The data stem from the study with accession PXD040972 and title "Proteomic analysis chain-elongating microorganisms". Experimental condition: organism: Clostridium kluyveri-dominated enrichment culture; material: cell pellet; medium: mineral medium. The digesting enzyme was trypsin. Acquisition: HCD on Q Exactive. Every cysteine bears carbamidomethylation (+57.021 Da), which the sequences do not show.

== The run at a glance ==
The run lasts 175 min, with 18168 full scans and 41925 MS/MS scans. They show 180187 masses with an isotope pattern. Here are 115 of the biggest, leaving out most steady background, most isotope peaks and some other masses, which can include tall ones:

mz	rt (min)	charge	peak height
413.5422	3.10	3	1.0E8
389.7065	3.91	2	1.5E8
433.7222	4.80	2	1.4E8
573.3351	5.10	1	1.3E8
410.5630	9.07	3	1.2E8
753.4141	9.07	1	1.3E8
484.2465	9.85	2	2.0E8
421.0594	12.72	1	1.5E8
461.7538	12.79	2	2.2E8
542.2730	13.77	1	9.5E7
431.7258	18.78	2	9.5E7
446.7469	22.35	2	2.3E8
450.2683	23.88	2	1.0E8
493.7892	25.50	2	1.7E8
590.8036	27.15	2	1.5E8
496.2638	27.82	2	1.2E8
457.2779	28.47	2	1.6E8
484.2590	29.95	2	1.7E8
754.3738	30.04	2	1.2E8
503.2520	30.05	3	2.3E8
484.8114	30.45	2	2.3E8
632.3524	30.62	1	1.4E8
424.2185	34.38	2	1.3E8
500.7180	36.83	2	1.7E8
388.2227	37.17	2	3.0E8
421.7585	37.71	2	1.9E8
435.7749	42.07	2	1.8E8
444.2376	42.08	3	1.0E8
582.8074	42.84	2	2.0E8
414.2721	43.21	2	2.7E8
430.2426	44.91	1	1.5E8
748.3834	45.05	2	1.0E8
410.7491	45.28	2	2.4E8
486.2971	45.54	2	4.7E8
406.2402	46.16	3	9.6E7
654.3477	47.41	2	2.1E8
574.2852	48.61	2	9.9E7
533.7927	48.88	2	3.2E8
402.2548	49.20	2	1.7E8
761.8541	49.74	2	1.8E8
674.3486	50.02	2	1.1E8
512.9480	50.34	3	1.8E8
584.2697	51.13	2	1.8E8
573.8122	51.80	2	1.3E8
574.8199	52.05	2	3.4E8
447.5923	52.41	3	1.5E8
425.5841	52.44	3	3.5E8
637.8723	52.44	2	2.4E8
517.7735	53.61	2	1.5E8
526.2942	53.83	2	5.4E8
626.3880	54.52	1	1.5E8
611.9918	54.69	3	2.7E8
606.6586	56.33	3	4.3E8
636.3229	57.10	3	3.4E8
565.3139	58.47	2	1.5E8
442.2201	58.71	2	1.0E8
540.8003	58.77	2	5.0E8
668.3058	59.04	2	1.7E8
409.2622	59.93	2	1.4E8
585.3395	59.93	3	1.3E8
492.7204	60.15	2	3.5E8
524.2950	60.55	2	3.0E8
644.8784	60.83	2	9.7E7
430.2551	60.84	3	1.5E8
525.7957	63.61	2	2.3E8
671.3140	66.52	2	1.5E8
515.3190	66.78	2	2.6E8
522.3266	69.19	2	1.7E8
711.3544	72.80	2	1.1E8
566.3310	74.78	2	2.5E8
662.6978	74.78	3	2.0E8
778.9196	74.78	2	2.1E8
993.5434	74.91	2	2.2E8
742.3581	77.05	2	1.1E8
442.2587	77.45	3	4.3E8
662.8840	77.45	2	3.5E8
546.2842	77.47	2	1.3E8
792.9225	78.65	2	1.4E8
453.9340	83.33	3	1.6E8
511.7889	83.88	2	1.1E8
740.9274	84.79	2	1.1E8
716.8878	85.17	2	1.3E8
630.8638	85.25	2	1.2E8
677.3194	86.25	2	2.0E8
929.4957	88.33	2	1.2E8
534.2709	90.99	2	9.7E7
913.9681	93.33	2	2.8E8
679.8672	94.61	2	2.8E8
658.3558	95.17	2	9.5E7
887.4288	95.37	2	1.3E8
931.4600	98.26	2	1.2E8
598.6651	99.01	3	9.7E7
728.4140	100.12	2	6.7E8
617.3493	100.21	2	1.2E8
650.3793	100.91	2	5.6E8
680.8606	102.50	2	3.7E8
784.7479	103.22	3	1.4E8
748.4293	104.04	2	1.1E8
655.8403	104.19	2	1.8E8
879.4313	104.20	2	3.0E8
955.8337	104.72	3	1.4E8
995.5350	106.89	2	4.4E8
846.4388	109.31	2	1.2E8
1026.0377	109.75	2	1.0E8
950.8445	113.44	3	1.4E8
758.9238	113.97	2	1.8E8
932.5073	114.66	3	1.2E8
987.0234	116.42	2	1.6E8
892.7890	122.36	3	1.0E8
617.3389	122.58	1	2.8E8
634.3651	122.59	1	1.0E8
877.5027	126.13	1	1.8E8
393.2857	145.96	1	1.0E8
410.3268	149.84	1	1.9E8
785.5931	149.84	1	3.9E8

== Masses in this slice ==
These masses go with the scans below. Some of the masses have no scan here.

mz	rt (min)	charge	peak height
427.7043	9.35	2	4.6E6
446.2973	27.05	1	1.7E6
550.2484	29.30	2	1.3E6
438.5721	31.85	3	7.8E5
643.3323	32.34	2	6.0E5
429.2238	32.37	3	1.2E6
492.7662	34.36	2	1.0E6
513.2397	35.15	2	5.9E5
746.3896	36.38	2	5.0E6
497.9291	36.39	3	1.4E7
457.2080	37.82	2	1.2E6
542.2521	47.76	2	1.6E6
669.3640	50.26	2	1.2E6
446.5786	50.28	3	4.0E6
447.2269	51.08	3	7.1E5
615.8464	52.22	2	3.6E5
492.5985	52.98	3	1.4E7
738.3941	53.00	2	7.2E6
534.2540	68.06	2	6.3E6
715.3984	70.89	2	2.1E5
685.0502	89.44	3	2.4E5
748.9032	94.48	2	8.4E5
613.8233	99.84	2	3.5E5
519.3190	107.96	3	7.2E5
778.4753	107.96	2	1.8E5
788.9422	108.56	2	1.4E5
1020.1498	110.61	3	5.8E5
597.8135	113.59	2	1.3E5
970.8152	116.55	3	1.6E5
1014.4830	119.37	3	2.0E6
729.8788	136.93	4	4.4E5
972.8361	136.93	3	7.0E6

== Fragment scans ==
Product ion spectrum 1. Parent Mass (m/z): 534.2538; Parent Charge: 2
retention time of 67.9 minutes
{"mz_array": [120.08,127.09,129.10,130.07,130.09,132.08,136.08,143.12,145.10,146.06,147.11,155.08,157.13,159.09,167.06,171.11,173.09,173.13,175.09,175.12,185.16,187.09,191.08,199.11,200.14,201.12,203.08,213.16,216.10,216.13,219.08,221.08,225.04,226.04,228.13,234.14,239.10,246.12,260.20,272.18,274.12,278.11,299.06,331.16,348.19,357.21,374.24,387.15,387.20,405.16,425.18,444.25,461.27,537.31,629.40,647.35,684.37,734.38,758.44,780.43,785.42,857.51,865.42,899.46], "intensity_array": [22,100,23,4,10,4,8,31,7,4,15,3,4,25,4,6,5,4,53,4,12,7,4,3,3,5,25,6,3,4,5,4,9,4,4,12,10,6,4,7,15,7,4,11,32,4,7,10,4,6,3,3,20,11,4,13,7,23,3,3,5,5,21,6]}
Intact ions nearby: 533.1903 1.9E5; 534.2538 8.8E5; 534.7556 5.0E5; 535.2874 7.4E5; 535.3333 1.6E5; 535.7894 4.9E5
Peptide call: AMMSWINSK - firm, 99%
Fragment assignments: 175.09 a2 | 348.19 y3 | 159.09 W immonium | 203.08 b2 | 129.10 y1-H2O | 734.38 y6 | 865.42 y7 | 461.27 y4 | 147.11 y1 | 647.35 y5 | 234.14 y2 | 331.16 y3-NH3 | 130.09 y1-NH3 | 387.15 MSW-H2O internal | 405.16 MSW internal | 216.13 y2-H2O | 387.20 SWI internal | 444.25 y4-NH3

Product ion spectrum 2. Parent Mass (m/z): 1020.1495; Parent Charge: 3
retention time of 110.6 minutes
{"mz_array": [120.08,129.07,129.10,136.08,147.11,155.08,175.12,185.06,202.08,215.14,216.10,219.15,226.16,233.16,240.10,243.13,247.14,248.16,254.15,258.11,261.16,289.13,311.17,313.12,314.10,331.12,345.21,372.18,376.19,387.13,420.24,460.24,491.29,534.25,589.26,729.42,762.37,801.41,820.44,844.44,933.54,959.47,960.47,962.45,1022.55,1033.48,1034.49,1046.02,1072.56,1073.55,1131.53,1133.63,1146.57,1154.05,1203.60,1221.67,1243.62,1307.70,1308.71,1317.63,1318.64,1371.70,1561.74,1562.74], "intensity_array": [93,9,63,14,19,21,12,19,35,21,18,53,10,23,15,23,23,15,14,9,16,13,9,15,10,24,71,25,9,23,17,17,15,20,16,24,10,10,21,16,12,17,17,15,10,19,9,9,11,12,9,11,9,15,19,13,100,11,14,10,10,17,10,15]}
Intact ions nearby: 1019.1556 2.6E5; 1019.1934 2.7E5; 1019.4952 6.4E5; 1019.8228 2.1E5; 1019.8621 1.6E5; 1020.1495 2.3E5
Peptide call: FVEQM(ox)VSEFTENEVKPIAAEIDETER at M+2 - good, 85%; or FVEQ(deam)M(ox)VSEFTENEVKPIAAEIDETER at M+1 - speculative, 15%
Fragment assignments (best match): 1243.62 y11 | 120.08 F immonium | 219.15 a2 | 247.14 b2 | 534.25 y4 | 1033.48 y9 | 1203.60 y21++ | 1371.70 y12 | 962.45 y8 | 1154.05 y20++ | 175.12 y1 | 1317.63 b23-H2O++ | 762.37 y6 | 376.19 b3 | 1146.57 y10 | 1046.02 y18++

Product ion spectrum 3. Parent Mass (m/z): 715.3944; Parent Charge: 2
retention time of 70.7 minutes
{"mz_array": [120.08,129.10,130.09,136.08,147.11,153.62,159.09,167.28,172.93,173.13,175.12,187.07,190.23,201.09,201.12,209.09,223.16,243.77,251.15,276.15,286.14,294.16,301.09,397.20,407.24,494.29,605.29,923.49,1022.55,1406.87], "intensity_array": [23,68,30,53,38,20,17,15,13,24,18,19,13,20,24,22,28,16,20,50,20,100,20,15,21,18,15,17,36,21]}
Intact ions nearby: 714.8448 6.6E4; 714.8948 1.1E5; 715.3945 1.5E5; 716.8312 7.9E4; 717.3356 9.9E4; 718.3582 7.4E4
Peptide call: unassigned

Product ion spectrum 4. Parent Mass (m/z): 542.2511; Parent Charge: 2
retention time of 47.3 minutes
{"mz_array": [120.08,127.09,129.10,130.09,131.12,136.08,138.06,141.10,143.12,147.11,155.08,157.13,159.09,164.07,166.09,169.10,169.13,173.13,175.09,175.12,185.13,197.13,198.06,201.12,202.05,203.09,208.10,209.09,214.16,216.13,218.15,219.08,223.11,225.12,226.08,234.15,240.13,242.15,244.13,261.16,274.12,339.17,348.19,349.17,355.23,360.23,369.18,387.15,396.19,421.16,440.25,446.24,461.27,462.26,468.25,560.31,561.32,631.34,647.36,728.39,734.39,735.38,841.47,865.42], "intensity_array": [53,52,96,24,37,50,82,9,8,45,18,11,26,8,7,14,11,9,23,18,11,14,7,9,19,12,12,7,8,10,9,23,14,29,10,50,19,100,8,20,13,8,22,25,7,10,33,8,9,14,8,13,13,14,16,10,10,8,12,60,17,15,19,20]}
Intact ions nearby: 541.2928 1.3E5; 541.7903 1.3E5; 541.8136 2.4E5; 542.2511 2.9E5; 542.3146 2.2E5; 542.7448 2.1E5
Against scan 1, this peptide measures about 15.99 Da heavier. The peaks in common include scan 1's y1, y2, y3, y4, y5, y6 and y7. Shifted by that mass: scan 1's b2 to 219.08.
Peptide call: AM(ox)MSWINSK - firm, 98%
Fragment assignments: 129.10 y1-H2O | 234.15 y2 | 147.11 y1 | 159.09 W immonium | 130.09 y1-NH3 | 219.08 b2 | 348.19 y3 | 865.42 y7 | 155.08 b2-CH4SO | 734.39 y6 | 461.27 y4 | 647.36 y5 | 216.13 y2-H2O

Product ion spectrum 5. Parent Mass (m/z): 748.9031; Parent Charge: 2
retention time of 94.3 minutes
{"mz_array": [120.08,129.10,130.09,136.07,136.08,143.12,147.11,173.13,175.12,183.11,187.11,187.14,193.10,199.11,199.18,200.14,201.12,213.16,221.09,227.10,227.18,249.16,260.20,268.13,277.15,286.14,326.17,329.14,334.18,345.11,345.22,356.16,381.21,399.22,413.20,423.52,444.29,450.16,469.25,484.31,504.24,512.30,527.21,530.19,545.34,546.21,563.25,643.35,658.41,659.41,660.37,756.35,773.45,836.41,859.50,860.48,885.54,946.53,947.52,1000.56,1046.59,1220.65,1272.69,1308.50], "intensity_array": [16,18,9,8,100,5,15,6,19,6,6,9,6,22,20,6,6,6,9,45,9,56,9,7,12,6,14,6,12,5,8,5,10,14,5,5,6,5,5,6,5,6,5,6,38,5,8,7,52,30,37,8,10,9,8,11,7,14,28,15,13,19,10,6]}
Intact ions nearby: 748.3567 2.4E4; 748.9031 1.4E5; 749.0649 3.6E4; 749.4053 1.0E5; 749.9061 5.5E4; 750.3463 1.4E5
Peptide call: IYGYDNIPSTIIK - firm, 99%
Fragment assignments: 136.08 Y immonium | 249.16 a2 | 658.41 y6 | 1220.65 y11 | 129.10 y1-H2O | 147.11 y1 | 1000.56 y9 | 399.22 IPST internal | 334.18 b3 | 277.15 b2 | 260.20 y2 | 130.09 y1-NH3 | 268.13 PST-H2O internal | 885.54 y8 | 512.30 PSTII internal | 286.14 PST internal | 450.16 GYDN internal

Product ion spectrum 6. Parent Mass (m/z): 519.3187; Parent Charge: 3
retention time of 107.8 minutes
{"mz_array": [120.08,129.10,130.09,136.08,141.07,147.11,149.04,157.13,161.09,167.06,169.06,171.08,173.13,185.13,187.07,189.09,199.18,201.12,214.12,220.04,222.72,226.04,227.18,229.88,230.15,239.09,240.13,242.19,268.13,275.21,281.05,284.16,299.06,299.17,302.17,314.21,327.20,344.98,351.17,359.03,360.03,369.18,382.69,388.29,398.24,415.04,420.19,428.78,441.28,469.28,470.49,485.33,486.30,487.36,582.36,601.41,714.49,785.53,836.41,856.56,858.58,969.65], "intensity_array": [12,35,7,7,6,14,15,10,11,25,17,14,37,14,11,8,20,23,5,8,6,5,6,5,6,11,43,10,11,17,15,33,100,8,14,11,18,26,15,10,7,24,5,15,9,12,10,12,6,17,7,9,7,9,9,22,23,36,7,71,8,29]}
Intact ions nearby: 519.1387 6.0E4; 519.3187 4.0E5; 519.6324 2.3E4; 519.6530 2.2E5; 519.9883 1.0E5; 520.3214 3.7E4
Peptide call: EGVTSLIAAINVLKK - firm, 99%
Fragment assignments: 856.56 y8 | 785.53 y7 | 129.10 y1-H2O | 284.16 TSL-H2O internal | 969.65 y9 | 369.18 b4-H2O | 714.49 y6 | 601.41 y5 | 327.20 INV internal | 169.06 b2-H2O | 275.21 y2 | 388.29 y3 | 147.11 y1 | 302.17 TSL internal | 428.78 y8++ | 314.21 SLI internal | 187.07 b2 | 268.13 b3-H2O | 487.36 y4 | 485.33 y9++ | 398.24 AINV internal | 299.17 AIN internal | 130.09 y1-NH3

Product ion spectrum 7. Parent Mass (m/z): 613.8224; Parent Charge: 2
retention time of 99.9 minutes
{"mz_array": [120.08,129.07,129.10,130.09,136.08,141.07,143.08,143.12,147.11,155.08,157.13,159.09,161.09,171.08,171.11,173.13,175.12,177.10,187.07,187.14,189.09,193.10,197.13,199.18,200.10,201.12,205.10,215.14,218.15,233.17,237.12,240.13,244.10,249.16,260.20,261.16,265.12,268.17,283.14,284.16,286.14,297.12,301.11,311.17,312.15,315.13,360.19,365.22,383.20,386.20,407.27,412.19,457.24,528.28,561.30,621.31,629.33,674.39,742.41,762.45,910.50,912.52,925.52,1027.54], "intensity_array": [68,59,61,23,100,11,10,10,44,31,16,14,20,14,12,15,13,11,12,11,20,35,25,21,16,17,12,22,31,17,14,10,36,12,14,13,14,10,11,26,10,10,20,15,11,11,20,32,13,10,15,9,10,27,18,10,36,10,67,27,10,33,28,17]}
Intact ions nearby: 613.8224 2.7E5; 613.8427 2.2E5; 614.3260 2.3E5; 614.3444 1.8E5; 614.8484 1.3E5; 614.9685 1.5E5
Peptide call: AGADGILTYFAK - firm, 99%
Fragment assignments: 136.08 Y immonium | 120.08 F immonium | 742.41 y6 | 129.10 y1-H2O | 129.07 b2 | 147.11 y1 | 629.33 y5 | 244.10 GAD internal | 912.52 y8 | 365.22 y3 | 218.15 y2 | 528.28 y4 | 197.13 LT-H2O internal | 130.09 y1-NH3 | 215.14 LT internal | 301.11 GADG internal | 1027.54 y9 | 201.12 y2-NH3 | 200.10 b3 | 265.12 TY internal | 237.12 TY-CO internal | 171.11 GI internal | 187.07 AD internal | 187.14 LT-CO internal | 315.13 b4 | 143.12 GI-CO internal | 286.14 DGI internal | 297.12 b4-H2O | 412.19 TYF internal

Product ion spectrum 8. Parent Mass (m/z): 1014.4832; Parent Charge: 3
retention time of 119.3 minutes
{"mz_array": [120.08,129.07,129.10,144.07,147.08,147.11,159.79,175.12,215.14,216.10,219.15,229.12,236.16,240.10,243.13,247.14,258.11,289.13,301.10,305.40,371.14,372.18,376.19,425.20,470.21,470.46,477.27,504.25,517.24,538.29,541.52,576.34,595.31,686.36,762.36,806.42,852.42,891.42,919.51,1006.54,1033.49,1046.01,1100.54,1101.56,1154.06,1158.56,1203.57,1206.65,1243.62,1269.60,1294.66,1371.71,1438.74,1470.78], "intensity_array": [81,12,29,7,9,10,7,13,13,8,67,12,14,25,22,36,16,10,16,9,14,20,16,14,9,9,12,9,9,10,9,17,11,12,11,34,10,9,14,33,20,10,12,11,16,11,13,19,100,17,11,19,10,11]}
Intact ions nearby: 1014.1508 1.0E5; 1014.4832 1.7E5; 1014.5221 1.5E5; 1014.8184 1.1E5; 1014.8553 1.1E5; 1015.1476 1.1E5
Peptide call: FVEQMVSEFTENEVKPIAAEIDETER at M+1 - good, 95%
Fragment assignments: 1243.62 y11 | 120.08 F immonium | 219.15 a2 | 247.14 b2 | 240.10 EQ-H2O internal | 243.13 EI internal | 1033.49 y9 | 1371.71 y12 | 1154.06 y20++ | 258.11 EQ internal | 376.19 b3 | 175.12 y1 | 1203.57 y21++ | 215.14 EI-CO internal | 686.36 y12++ | 229.12 VE internal | 762.36 y6 | 1470.78 y13 | 1046.01 y18++ | 517.24 y9++ | 504.25 b4 | 891.42 y7 | 144.07 y2-NH3++

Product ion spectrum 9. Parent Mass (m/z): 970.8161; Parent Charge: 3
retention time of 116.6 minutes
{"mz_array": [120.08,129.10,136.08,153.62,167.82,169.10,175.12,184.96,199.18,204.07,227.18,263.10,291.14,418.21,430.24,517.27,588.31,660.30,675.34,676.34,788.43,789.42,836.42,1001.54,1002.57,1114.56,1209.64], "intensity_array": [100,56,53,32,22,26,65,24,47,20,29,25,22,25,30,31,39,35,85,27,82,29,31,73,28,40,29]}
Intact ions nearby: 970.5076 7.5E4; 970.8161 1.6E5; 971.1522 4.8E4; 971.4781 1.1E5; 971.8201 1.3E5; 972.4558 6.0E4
Peptide call: LIGDYLHQSSIFDEQYNVISAINDR - good, 90%
Fragment assignments: 120.08 F immonium | 675.34 y6 | 788.43 y7 | 1001.54 y9 | 175.12 y1 | 136.08 Y immonium | 199.18 a2 | 1114.56 b10 | 588.31 y5 | 517.27 y4 | 227.18 b2 | 1209.64 b11-H2O | 263.10 FD internal

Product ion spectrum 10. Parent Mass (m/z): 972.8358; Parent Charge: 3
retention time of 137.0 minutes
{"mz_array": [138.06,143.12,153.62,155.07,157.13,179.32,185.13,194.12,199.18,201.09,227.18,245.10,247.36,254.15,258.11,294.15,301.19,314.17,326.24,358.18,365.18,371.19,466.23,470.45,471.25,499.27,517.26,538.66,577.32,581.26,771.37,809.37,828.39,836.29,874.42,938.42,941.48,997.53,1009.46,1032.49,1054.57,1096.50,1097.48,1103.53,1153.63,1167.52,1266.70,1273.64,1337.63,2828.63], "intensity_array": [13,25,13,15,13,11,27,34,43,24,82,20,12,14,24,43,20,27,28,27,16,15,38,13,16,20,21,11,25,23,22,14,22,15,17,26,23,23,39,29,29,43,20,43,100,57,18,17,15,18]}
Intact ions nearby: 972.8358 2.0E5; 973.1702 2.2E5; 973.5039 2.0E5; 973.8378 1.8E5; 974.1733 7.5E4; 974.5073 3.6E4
Peptide call: ILVPM(ox)INEAVGILAEGIASAEDIDTAM(ox)K - firm, 99%
Fragment assignments: 1153.63 b11 | 227.18 b2 | 1167.52 y11 | 199.18 a2 | 1103.53 y11-CH4SO | 1096.50 y10 | 294.15 y2 | 1009.46 y9 | 466.23 y4 | 1032.49 y10-CH4SO | 326.24 b3 | 185.13 LA internal | 358.18 PM(ox)I internal | 314.17 LAE internal | 938.42 y8 | 258.11 AEG internal | 201.09 EA internal | 581.26 y5 | 997.53 b9 | 517.26 y5-CH4SO | 245.10 PM(ox) internal | 301.19 y3-CH4SO | 1266.70 b12 | 874.42 y8-CH4SO | 365.18 y3 | 371.19 LAEG internal | 1337.63 y13 | 809.37 y7 | 157.13 LA-CO internal

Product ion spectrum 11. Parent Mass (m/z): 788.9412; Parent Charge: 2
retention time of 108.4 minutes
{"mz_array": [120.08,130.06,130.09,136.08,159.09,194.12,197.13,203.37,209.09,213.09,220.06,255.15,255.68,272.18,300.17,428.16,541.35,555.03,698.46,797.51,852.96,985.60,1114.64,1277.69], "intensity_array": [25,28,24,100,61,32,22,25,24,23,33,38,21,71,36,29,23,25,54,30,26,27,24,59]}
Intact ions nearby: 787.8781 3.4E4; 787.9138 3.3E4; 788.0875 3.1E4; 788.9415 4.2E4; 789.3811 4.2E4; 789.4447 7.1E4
Peptide call: WIYESTVPVLTLR - good, 90%
Fragment assignments: 136.08 Y immonium | 272.18 a2 | 159.09 W immonium | 1277.69 y11 | 698.46 y6 | 300.17 b2 | 797.51 y7 | 985.60 y9 | 1114.64 y10 | 197.13 VP internal

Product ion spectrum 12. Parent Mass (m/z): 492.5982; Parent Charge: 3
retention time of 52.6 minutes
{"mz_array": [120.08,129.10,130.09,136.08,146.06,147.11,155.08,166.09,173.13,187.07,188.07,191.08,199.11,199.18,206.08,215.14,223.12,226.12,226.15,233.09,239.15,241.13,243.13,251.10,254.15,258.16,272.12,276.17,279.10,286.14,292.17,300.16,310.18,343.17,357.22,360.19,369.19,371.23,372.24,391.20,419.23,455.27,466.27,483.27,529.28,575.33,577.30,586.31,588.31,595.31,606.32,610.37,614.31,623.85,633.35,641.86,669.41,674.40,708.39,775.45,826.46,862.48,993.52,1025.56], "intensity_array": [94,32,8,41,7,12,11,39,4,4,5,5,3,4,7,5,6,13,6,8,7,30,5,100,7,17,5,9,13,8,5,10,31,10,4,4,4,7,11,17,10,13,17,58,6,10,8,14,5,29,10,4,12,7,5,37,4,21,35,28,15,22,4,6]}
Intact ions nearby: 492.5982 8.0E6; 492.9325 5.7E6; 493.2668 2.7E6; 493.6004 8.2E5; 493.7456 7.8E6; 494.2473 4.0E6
Peptide call: TRPQMSTVRPGVF - firm, 99%
Fragment assignments: 120.08 F immonium | 483.27 b4 | 166.09 y1 | 241.13 b2-NH3 | 775.45 y7 | 862.48 y8 | 674.40 y6 | 258.16 b2 | 586.31 a5 | 455.27 a4 | 614.31 b5 | 419.23 y4 | 606.32 b11++ | 575.33 y5 | 254.15 PGV internal | 529.28 b9++ | 357.22 TVR internal | 993.52 y9

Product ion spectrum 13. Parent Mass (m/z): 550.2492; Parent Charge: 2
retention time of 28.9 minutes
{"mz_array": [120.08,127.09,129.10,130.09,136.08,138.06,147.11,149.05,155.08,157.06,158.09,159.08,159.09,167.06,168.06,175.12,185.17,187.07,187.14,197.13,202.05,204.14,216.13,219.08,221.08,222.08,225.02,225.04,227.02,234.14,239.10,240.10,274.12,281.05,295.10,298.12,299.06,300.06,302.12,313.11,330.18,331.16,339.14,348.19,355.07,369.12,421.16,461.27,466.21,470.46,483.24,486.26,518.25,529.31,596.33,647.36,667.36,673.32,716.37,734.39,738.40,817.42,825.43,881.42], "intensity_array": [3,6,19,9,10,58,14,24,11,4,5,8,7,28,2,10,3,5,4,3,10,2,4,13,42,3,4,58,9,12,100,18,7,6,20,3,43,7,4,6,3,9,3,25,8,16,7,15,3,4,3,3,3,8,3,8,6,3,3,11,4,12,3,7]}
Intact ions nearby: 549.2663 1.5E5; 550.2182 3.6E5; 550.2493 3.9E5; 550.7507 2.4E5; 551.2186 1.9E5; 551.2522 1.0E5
Compared with scan 4, this peptide measures about 16.00 Da heavier. Recurring here: scan 4's b2, y1, y2, y3, y4, y5 and y6. Shifted by that mass: scan 4's y7 to 881.42.
Peptide call: AM(ox)M(ox)SWINSK - firm, 99%
Fragment assignments: 348.19 y3 | 129.10 y1-H2O | 461.27 y4 | 147.11 y1 | 219.08 b2 | 234.14 y2 | 817.42 y7-CH4SO | 734.39 y6 | 155.08 b2-CH4SO | 331.16 y3-NH3 | 130.09 y1-NH3 | 647.36 y5 | 881.42 y7 | 159.09 W immonium | 302.12 b3-CH4SO | 216.13 y2-H2O | 518.25 parent-CH4SO++ | 330.18 y3-H2O | 716.37 y6-H2O

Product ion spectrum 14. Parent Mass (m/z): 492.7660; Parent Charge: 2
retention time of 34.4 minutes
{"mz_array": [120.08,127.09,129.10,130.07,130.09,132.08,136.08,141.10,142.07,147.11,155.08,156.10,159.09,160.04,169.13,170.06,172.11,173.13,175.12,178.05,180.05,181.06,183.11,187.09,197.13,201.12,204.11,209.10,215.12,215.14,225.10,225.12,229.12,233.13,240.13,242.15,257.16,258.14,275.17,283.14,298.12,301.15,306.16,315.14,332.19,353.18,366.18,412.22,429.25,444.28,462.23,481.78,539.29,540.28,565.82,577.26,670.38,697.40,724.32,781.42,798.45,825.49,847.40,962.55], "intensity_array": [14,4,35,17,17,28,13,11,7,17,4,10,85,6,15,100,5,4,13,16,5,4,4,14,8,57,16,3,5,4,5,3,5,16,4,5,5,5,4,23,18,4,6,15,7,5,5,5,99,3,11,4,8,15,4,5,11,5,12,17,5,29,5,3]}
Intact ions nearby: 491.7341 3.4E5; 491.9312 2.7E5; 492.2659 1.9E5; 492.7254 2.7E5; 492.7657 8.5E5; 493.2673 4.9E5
Peptide call: WQIQPGQK - firm, 99%
Fragment assignments: 429.25 y4 | 159.09 W immonium | 129.10 y1-H2O | 283.14 QPG internal | 298.12 b2-NH3 | 147.11 y1 | 781.42 y7-NH3 | 130.09 y1-NH3 | 315.14 b2 | 540.28 y5-NH3 | 670.38 y6 | 332.19 y3 | 412.22 y4-NH3 | 257.16 y2-H2O | 258.14 y2-NH3 | 798.45 y7 | 275.17 y2

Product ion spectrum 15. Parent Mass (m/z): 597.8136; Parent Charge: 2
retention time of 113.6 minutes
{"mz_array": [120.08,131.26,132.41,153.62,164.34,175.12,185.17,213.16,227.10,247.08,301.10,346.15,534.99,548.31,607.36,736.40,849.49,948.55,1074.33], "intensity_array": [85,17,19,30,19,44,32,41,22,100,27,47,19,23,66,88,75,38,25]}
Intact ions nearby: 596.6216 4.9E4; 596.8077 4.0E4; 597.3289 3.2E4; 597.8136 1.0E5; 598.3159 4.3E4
Peptide call: MDVLEAIFTR - firm, 99%
Fragment assignments: 247.08 b2 | 736.40 y6 | 120.08 F immonium | 849.49 y7 | 607.36 y5 | 346.15 b3 | 175.12 y1 | 213.16 VL internal | 948.55 y8 | 185.17 VL-CO internal

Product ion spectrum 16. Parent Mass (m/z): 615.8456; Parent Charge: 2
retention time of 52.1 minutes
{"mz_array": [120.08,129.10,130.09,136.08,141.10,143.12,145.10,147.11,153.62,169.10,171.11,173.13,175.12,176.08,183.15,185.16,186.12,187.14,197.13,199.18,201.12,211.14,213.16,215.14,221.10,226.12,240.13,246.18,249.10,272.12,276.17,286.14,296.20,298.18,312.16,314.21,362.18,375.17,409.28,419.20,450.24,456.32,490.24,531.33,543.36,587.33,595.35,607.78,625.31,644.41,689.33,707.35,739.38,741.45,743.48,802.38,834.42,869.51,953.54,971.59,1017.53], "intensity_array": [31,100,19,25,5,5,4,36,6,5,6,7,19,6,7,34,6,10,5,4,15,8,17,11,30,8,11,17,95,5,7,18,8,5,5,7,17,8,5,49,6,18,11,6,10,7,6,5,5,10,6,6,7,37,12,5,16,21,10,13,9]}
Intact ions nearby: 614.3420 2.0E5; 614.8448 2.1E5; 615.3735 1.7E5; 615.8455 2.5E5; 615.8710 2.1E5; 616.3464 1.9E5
Peptide call: (pyro)-QHIGAPTSPIVK - firm, 99%
Fragment assignments: 129.10 y1-H2O | 249.10 b2 | 419.20 b4 | 741.45 y7 | 147.11 y1 | 185.16 IV-CO internal | 221.10 a2 | 869.51 y9 | 130.09 y1-NH3 | 456.32 y4 | 286.14 PTS internal | 362.18 b3 | 246.18 y2 | 213.16 IV internal | 490.24 b5 | 543.36 y5 | 226.12 GAP internal | 211.14 PI internal | 183.15 PI-CO internal | 171.11 IG internal | 141.10 AP-CO internal | 143.12 IG-CO internal | 298.18 SPI internal | 169.10 AP internal

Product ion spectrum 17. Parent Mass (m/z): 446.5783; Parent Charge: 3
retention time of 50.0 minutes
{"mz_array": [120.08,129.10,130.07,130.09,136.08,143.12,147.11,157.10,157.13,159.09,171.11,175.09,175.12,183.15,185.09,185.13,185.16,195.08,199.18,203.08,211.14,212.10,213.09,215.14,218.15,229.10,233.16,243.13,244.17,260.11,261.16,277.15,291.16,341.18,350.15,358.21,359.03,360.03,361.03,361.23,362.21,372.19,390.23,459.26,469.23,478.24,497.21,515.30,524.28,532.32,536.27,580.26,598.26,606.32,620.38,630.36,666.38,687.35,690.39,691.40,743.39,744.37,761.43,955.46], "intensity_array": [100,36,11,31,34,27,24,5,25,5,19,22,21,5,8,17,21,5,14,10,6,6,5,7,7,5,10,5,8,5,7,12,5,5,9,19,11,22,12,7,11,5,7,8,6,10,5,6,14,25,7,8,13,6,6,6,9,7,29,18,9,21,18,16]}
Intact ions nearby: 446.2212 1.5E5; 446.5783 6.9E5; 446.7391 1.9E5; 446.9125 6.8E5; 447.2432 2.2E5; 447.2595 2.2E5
Peptide call: VAIVPDHFTPNK - firm, 99%
Fragment assignments: 120.08 F immonium | 129.10 y1-H2O | 130.09 y1-NH3 | 143.12 a2 | 147.11 y1 | 358.21 y3 | 171.11 b2 | 955.46 y8 | 598.26 PDHFT internal | 478.24 y8++ | 350.15 PDH internal | 459.26 y4 | 261.16 y2 | 606.32 y5 | 469.23 y8-H2O++ | 497.21 PDHF internal | 341.18 y3-NH3 | 372.19 y6++

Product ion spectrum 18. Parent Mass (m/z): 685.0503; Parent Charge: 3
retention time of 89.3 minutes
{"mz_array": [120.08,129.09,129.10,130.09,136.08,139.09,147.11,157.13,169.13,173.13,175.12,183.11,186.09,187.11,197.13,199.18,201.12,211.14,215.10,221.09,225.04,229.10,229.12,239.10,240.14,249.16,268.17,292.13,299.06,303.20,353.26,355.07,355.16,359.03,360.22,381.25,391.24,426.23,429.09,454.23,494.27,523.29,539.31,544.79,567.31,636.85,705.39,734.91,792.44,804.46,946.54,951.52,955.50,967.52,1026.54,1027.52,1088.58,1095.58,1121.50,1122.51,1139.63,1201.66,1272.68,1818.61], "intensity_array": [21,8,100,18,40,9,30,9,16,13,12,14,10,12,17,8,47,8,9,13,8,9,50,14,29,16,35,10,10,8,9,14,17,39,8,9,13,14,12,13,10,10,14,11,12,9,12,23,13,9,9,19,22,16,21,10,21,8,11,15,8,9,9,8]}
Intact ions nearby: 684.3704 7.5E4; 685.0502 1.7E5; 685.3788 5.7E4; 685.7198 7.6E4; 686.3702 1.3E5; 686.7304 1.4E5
Peptide call: EKDVIPVALHDSIIYGGVK - firm, 99%
Fragment assignments: 129.10 y1-H2O | 136.08 Y immonium | 268.17 PVA internal | 147.11 y1 | 240.14 b2-H2O | 734.91 y14++ | 1088.58 y10 | 951.52 y9 | 130.09 y1-NH3 | 355.16 b3-H2O | 454.23 b4-H2O | 567.31 b5-H2O | 544.79 y10++ | 523.29 y5 | 636.85 y12++ | 1201.66 y11 | 381.25 IPVA internal | 360.22 y4 | 303.20 y3

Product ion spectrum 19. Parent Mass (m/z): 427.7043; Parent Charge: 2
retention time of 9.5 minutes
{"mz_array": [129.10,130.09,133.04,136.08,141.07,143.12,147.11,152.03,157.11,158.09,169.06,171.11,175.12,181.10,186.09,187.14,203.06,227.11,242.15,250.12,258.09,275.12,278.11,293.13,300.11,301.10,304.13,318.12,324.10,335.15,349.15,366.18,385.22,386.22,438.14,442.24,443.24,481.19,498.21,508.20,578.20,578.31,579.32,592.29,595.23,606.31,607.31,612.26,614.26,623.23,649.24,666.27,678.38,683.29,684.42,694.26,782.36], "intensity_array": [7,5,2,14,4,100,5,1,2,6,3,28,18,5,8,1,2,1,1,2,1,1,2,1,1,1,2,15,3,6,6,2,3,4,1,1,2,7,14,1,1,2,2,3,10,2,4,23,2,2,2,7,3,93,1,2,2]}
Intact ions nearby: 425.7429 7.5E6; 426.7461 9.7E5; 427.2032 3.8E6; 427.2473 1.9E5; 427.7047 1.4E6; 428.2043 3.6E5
Peptide call: AVANYCR at M+1 - firm, 99%
Fragment assignments: 143.12 a2 | 683.29 y5 | 171.11 b2 | 612.26 y4 | 175.12 y1 | 318.12 y2-NH3 | 498.21 y3 | 136.08 Y immonium | 595.23 y4-NH3 | 186.09 AN internal | 481.19 y3-NH3 | 666.27 y5-NH3 | 335.15 y2 | 349.15 ANY internal | 158.09 y1-NH3 | 324.10 YC internal | 133.04 C(cam) immonium | 782.36 y6 | 250.12 NY-CO internal | 278.11 NY internal | 157.11 y1-H2O | 242.15 b3 | 438.14 NYC internal

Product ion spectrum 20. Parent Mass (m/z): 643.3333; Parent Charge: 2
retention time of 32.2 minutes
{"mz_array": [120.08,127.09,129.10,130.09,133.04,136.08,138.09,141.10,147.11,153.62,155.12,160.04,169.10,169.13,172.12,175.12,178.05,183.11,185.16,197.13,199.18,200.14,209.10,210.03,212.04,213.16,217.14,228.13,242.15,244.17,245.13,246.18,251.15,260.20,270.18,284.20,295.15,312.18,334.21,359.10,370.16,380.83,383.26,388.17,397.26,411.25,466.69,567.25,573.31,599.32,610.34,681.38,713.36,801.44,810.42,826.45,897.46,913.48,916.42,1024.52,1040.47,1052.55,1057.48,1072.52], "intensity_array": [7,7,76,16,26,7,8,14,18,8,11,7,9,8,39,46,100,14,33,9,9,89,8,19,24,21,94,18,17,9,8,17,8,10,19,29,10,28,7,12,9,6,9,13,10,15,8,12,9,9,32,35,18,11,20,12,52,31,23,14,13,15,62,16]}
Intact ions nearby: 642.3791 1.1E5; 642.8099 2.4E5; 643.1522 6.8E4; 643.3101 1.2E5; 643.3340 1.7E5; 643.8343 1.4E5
Peptide call: MLQSINSDHIK - firm, 99%
Fragment assignments: 217.14 a2 | 129.10 y1-H2O | 913.48 y8 | 147.11 y1 | 713.36 y6 | 130.09 y1-NH3 | 1024.52 y9-NH3 | 826.45 y7 | 397.26 y3 | 260.20 y2 | 573.31 b5 | 599.32 y5 | 245.13 b2
Likely also present: NLCSEAAQVHR, 2+, precursor 642.81. Ions: 175.12 y1 | 228.13 b2 | 312.18 y2 | 388.17 b3 | 411.25 y3 | 610.34 y5 | 681.38 y6 | 810.42 y7 | 897.46 y8 | 1057.48 y9

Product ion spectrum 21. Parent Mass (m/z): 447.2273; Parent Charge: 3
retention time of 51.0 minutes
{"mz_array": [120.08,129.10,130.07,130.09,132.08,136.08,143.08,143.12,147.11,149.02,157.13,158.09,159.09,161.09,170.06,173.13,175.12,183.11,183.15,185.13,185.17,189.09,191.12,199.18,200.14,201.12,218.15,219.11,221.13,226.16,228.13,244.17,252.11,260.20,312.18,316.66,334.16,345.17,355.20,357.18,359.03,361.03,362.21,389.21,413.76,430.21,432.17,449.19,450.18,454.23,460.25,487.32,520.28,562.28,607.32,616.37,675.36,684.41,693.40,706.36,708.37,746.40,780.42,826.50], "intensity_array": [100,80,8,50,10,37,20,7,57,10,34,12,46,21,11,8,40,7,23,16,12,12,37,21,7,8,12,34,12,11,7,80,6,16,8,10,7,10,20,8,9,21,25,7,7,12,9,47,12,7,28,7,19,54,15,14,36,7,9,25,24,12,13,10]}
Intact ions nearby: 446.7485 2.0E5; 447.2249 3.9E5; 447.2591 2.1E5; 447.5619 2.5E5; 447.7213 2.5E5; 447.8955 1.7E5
Peptide call: M(ox)DNHPIENLLK - firm, 98%
Fragment assignments: 244.17 y4++ | 129.10 y1-H2O | 147.11 y1 | 130.09 y1-NH3 | 260.20 y2 | 616.37 y5 | 826.50 y7 | 413.76 y7++ | 487.32 y4

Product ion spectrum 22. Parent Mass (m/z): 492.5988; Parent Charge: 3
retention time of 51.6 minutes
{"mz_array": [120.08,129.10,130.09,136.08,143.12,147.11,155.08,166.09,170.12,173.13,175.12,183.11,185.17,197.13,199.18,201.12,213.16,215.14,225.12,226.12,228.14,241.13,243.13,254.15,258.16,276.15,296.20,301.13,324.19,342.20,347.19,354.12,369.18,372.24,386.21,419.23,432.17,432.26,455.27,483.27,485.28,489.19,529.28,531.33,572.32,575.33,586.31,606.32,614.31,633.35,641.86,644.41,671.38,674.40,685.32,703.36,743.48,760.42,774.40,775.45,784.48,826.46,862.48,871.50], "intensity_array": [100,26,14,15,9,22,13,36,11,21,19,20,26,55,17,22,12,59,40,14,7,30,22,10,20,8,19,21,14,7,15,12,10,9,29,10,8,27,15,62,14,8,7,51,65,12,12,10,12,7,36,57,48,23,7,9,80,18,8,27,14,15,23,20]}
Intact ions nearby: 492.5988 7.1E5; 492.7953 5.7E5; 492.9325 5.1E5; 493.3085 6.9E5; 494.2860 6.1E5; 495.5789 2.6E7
Same precursor as scan 12. Shared peaks include that scan's b9++, b11++, y1, y4, y5, y6, y7 and y8.
Peptide call: TRPQMSTVRPGVF - firm, 99%
Fragment assignments: 120.08 F immonium | 483.27 b4 | 166.09 y1 | 241.13 b2-NH3 | 775.45 y7 | 862.48 y8 | 674.40 y6 | 258.16 b2 | 455.27 a4 | 614.31 b5 | 586.31 a5 | 575.33 y5 | 606.32 b11++ | 419.23 y4 | 254.15 PGV internal | 529.28 b9++

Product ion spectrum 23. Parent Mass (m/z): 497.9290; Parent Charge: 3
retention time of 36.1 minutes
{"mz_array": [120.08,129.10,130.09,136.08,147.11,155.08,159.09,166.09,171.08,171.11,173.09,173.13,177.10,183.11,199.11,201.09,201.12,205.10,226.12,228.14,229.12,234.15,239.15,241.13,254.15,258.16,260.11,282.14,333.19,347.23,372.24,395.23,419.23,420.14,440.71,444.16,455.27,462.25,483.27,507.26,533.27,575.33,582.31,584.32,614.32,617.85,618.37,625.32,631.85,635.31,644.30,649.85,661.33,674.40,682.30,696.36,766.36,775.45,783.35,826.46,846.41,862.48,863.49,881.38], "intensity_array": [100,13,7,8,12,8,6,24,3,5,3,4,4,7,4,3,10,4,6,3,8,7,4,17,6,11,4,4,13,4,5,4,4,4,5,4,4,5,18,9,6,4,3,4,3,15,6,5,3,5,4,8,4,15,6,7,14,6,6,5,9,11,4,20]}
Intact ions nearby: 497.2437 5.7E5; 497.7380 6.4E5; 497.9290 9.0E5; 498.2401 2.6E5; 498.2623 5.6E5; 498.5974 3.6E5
Compared with scan 22, the neutral mass is about 15.99 Da heavier. Recurring here: that scan's b2, b4, y1, y4, y5, y6, y7 and y8. Moved by the same mass, divided by the ion's charge: that scan's b11++ to 614.32.
Peptide call: TRPQM(ox)STVRPGVF - firm, 99%
Fragment assignments: 120.08 F immonium | 166.09 y1 | 483.27 b4 | 241.13 b2-NH3 | 674.40 y6 | 862.48 y8 | 258.16 b2 | 254.15 PGV internal | 775.45 y7 | 575.33 y5 | 419.23 y4 | 455.27 a4 | 614.32 b11++

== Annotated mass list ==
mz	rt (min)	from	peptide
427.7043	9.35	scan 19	AVANYCR at M+1
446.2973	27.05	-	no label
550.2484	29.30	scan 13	AM(ox)M(ox)SWINSK
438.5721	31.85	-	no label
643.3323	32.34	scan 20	MLQSINSDHIK
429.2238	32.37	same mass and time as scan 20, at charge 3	MLQSINSDHIK
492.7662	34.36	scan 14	WQIQPGQK
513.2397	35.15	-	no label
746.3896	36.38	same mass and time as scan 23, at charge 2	TRPQM(ox)STVRPGVF
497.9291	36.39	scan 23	TRPQM(ox)STVRPGVF
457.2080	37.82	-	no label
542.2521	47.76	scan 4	AM(ox)MSWINSK
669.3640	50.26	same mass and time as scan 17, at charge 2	VAIVPDHFTPNK
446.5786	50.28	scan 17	VAIVPDHFTPNK
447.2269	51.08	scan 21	M(ox)DNHPIENLLK
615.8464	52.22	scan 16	(pyro)-QHIGAPTSPIVK
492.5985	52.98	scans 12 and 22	TRPQMSTVRPGVF
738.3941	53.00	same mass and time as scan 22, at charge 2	TRPQMSTVRPGVF
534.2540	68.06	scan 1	AMMSWINSK
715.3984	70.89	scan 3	no label
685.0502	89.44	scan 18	EKDVIPVALHDSIIYGGVK
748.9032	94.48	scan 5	IYGYDNIPSTIIK
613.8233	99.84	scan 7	AGADGILTYFAK
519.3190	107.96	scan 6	EGVTSLIAAINVLKK
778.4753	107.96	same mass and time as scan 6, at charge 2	EGVTSLIAAINVLKK
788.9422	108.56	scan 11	WIYESTVPVLTLR
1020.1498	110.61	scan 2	FVEQM(ox)VSEFTENEVKPIAAEIDETER at M+2
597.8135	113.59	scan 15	MDVLEAIFTR
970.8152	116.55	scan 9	LIGDYLHQSSIFDEQYNVISAINDR
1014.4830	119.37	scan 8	FVEQMVSEFTENEVKPIAAEIDETER at M+1
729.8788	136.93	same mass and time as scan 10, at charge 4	ILVPM(ox)INEAVGILAEGIASAEDIDTAM(ox)K
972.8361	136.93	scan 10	ILVPM(ox)INEAVGILAEGIASAEDIDTAM(ox)K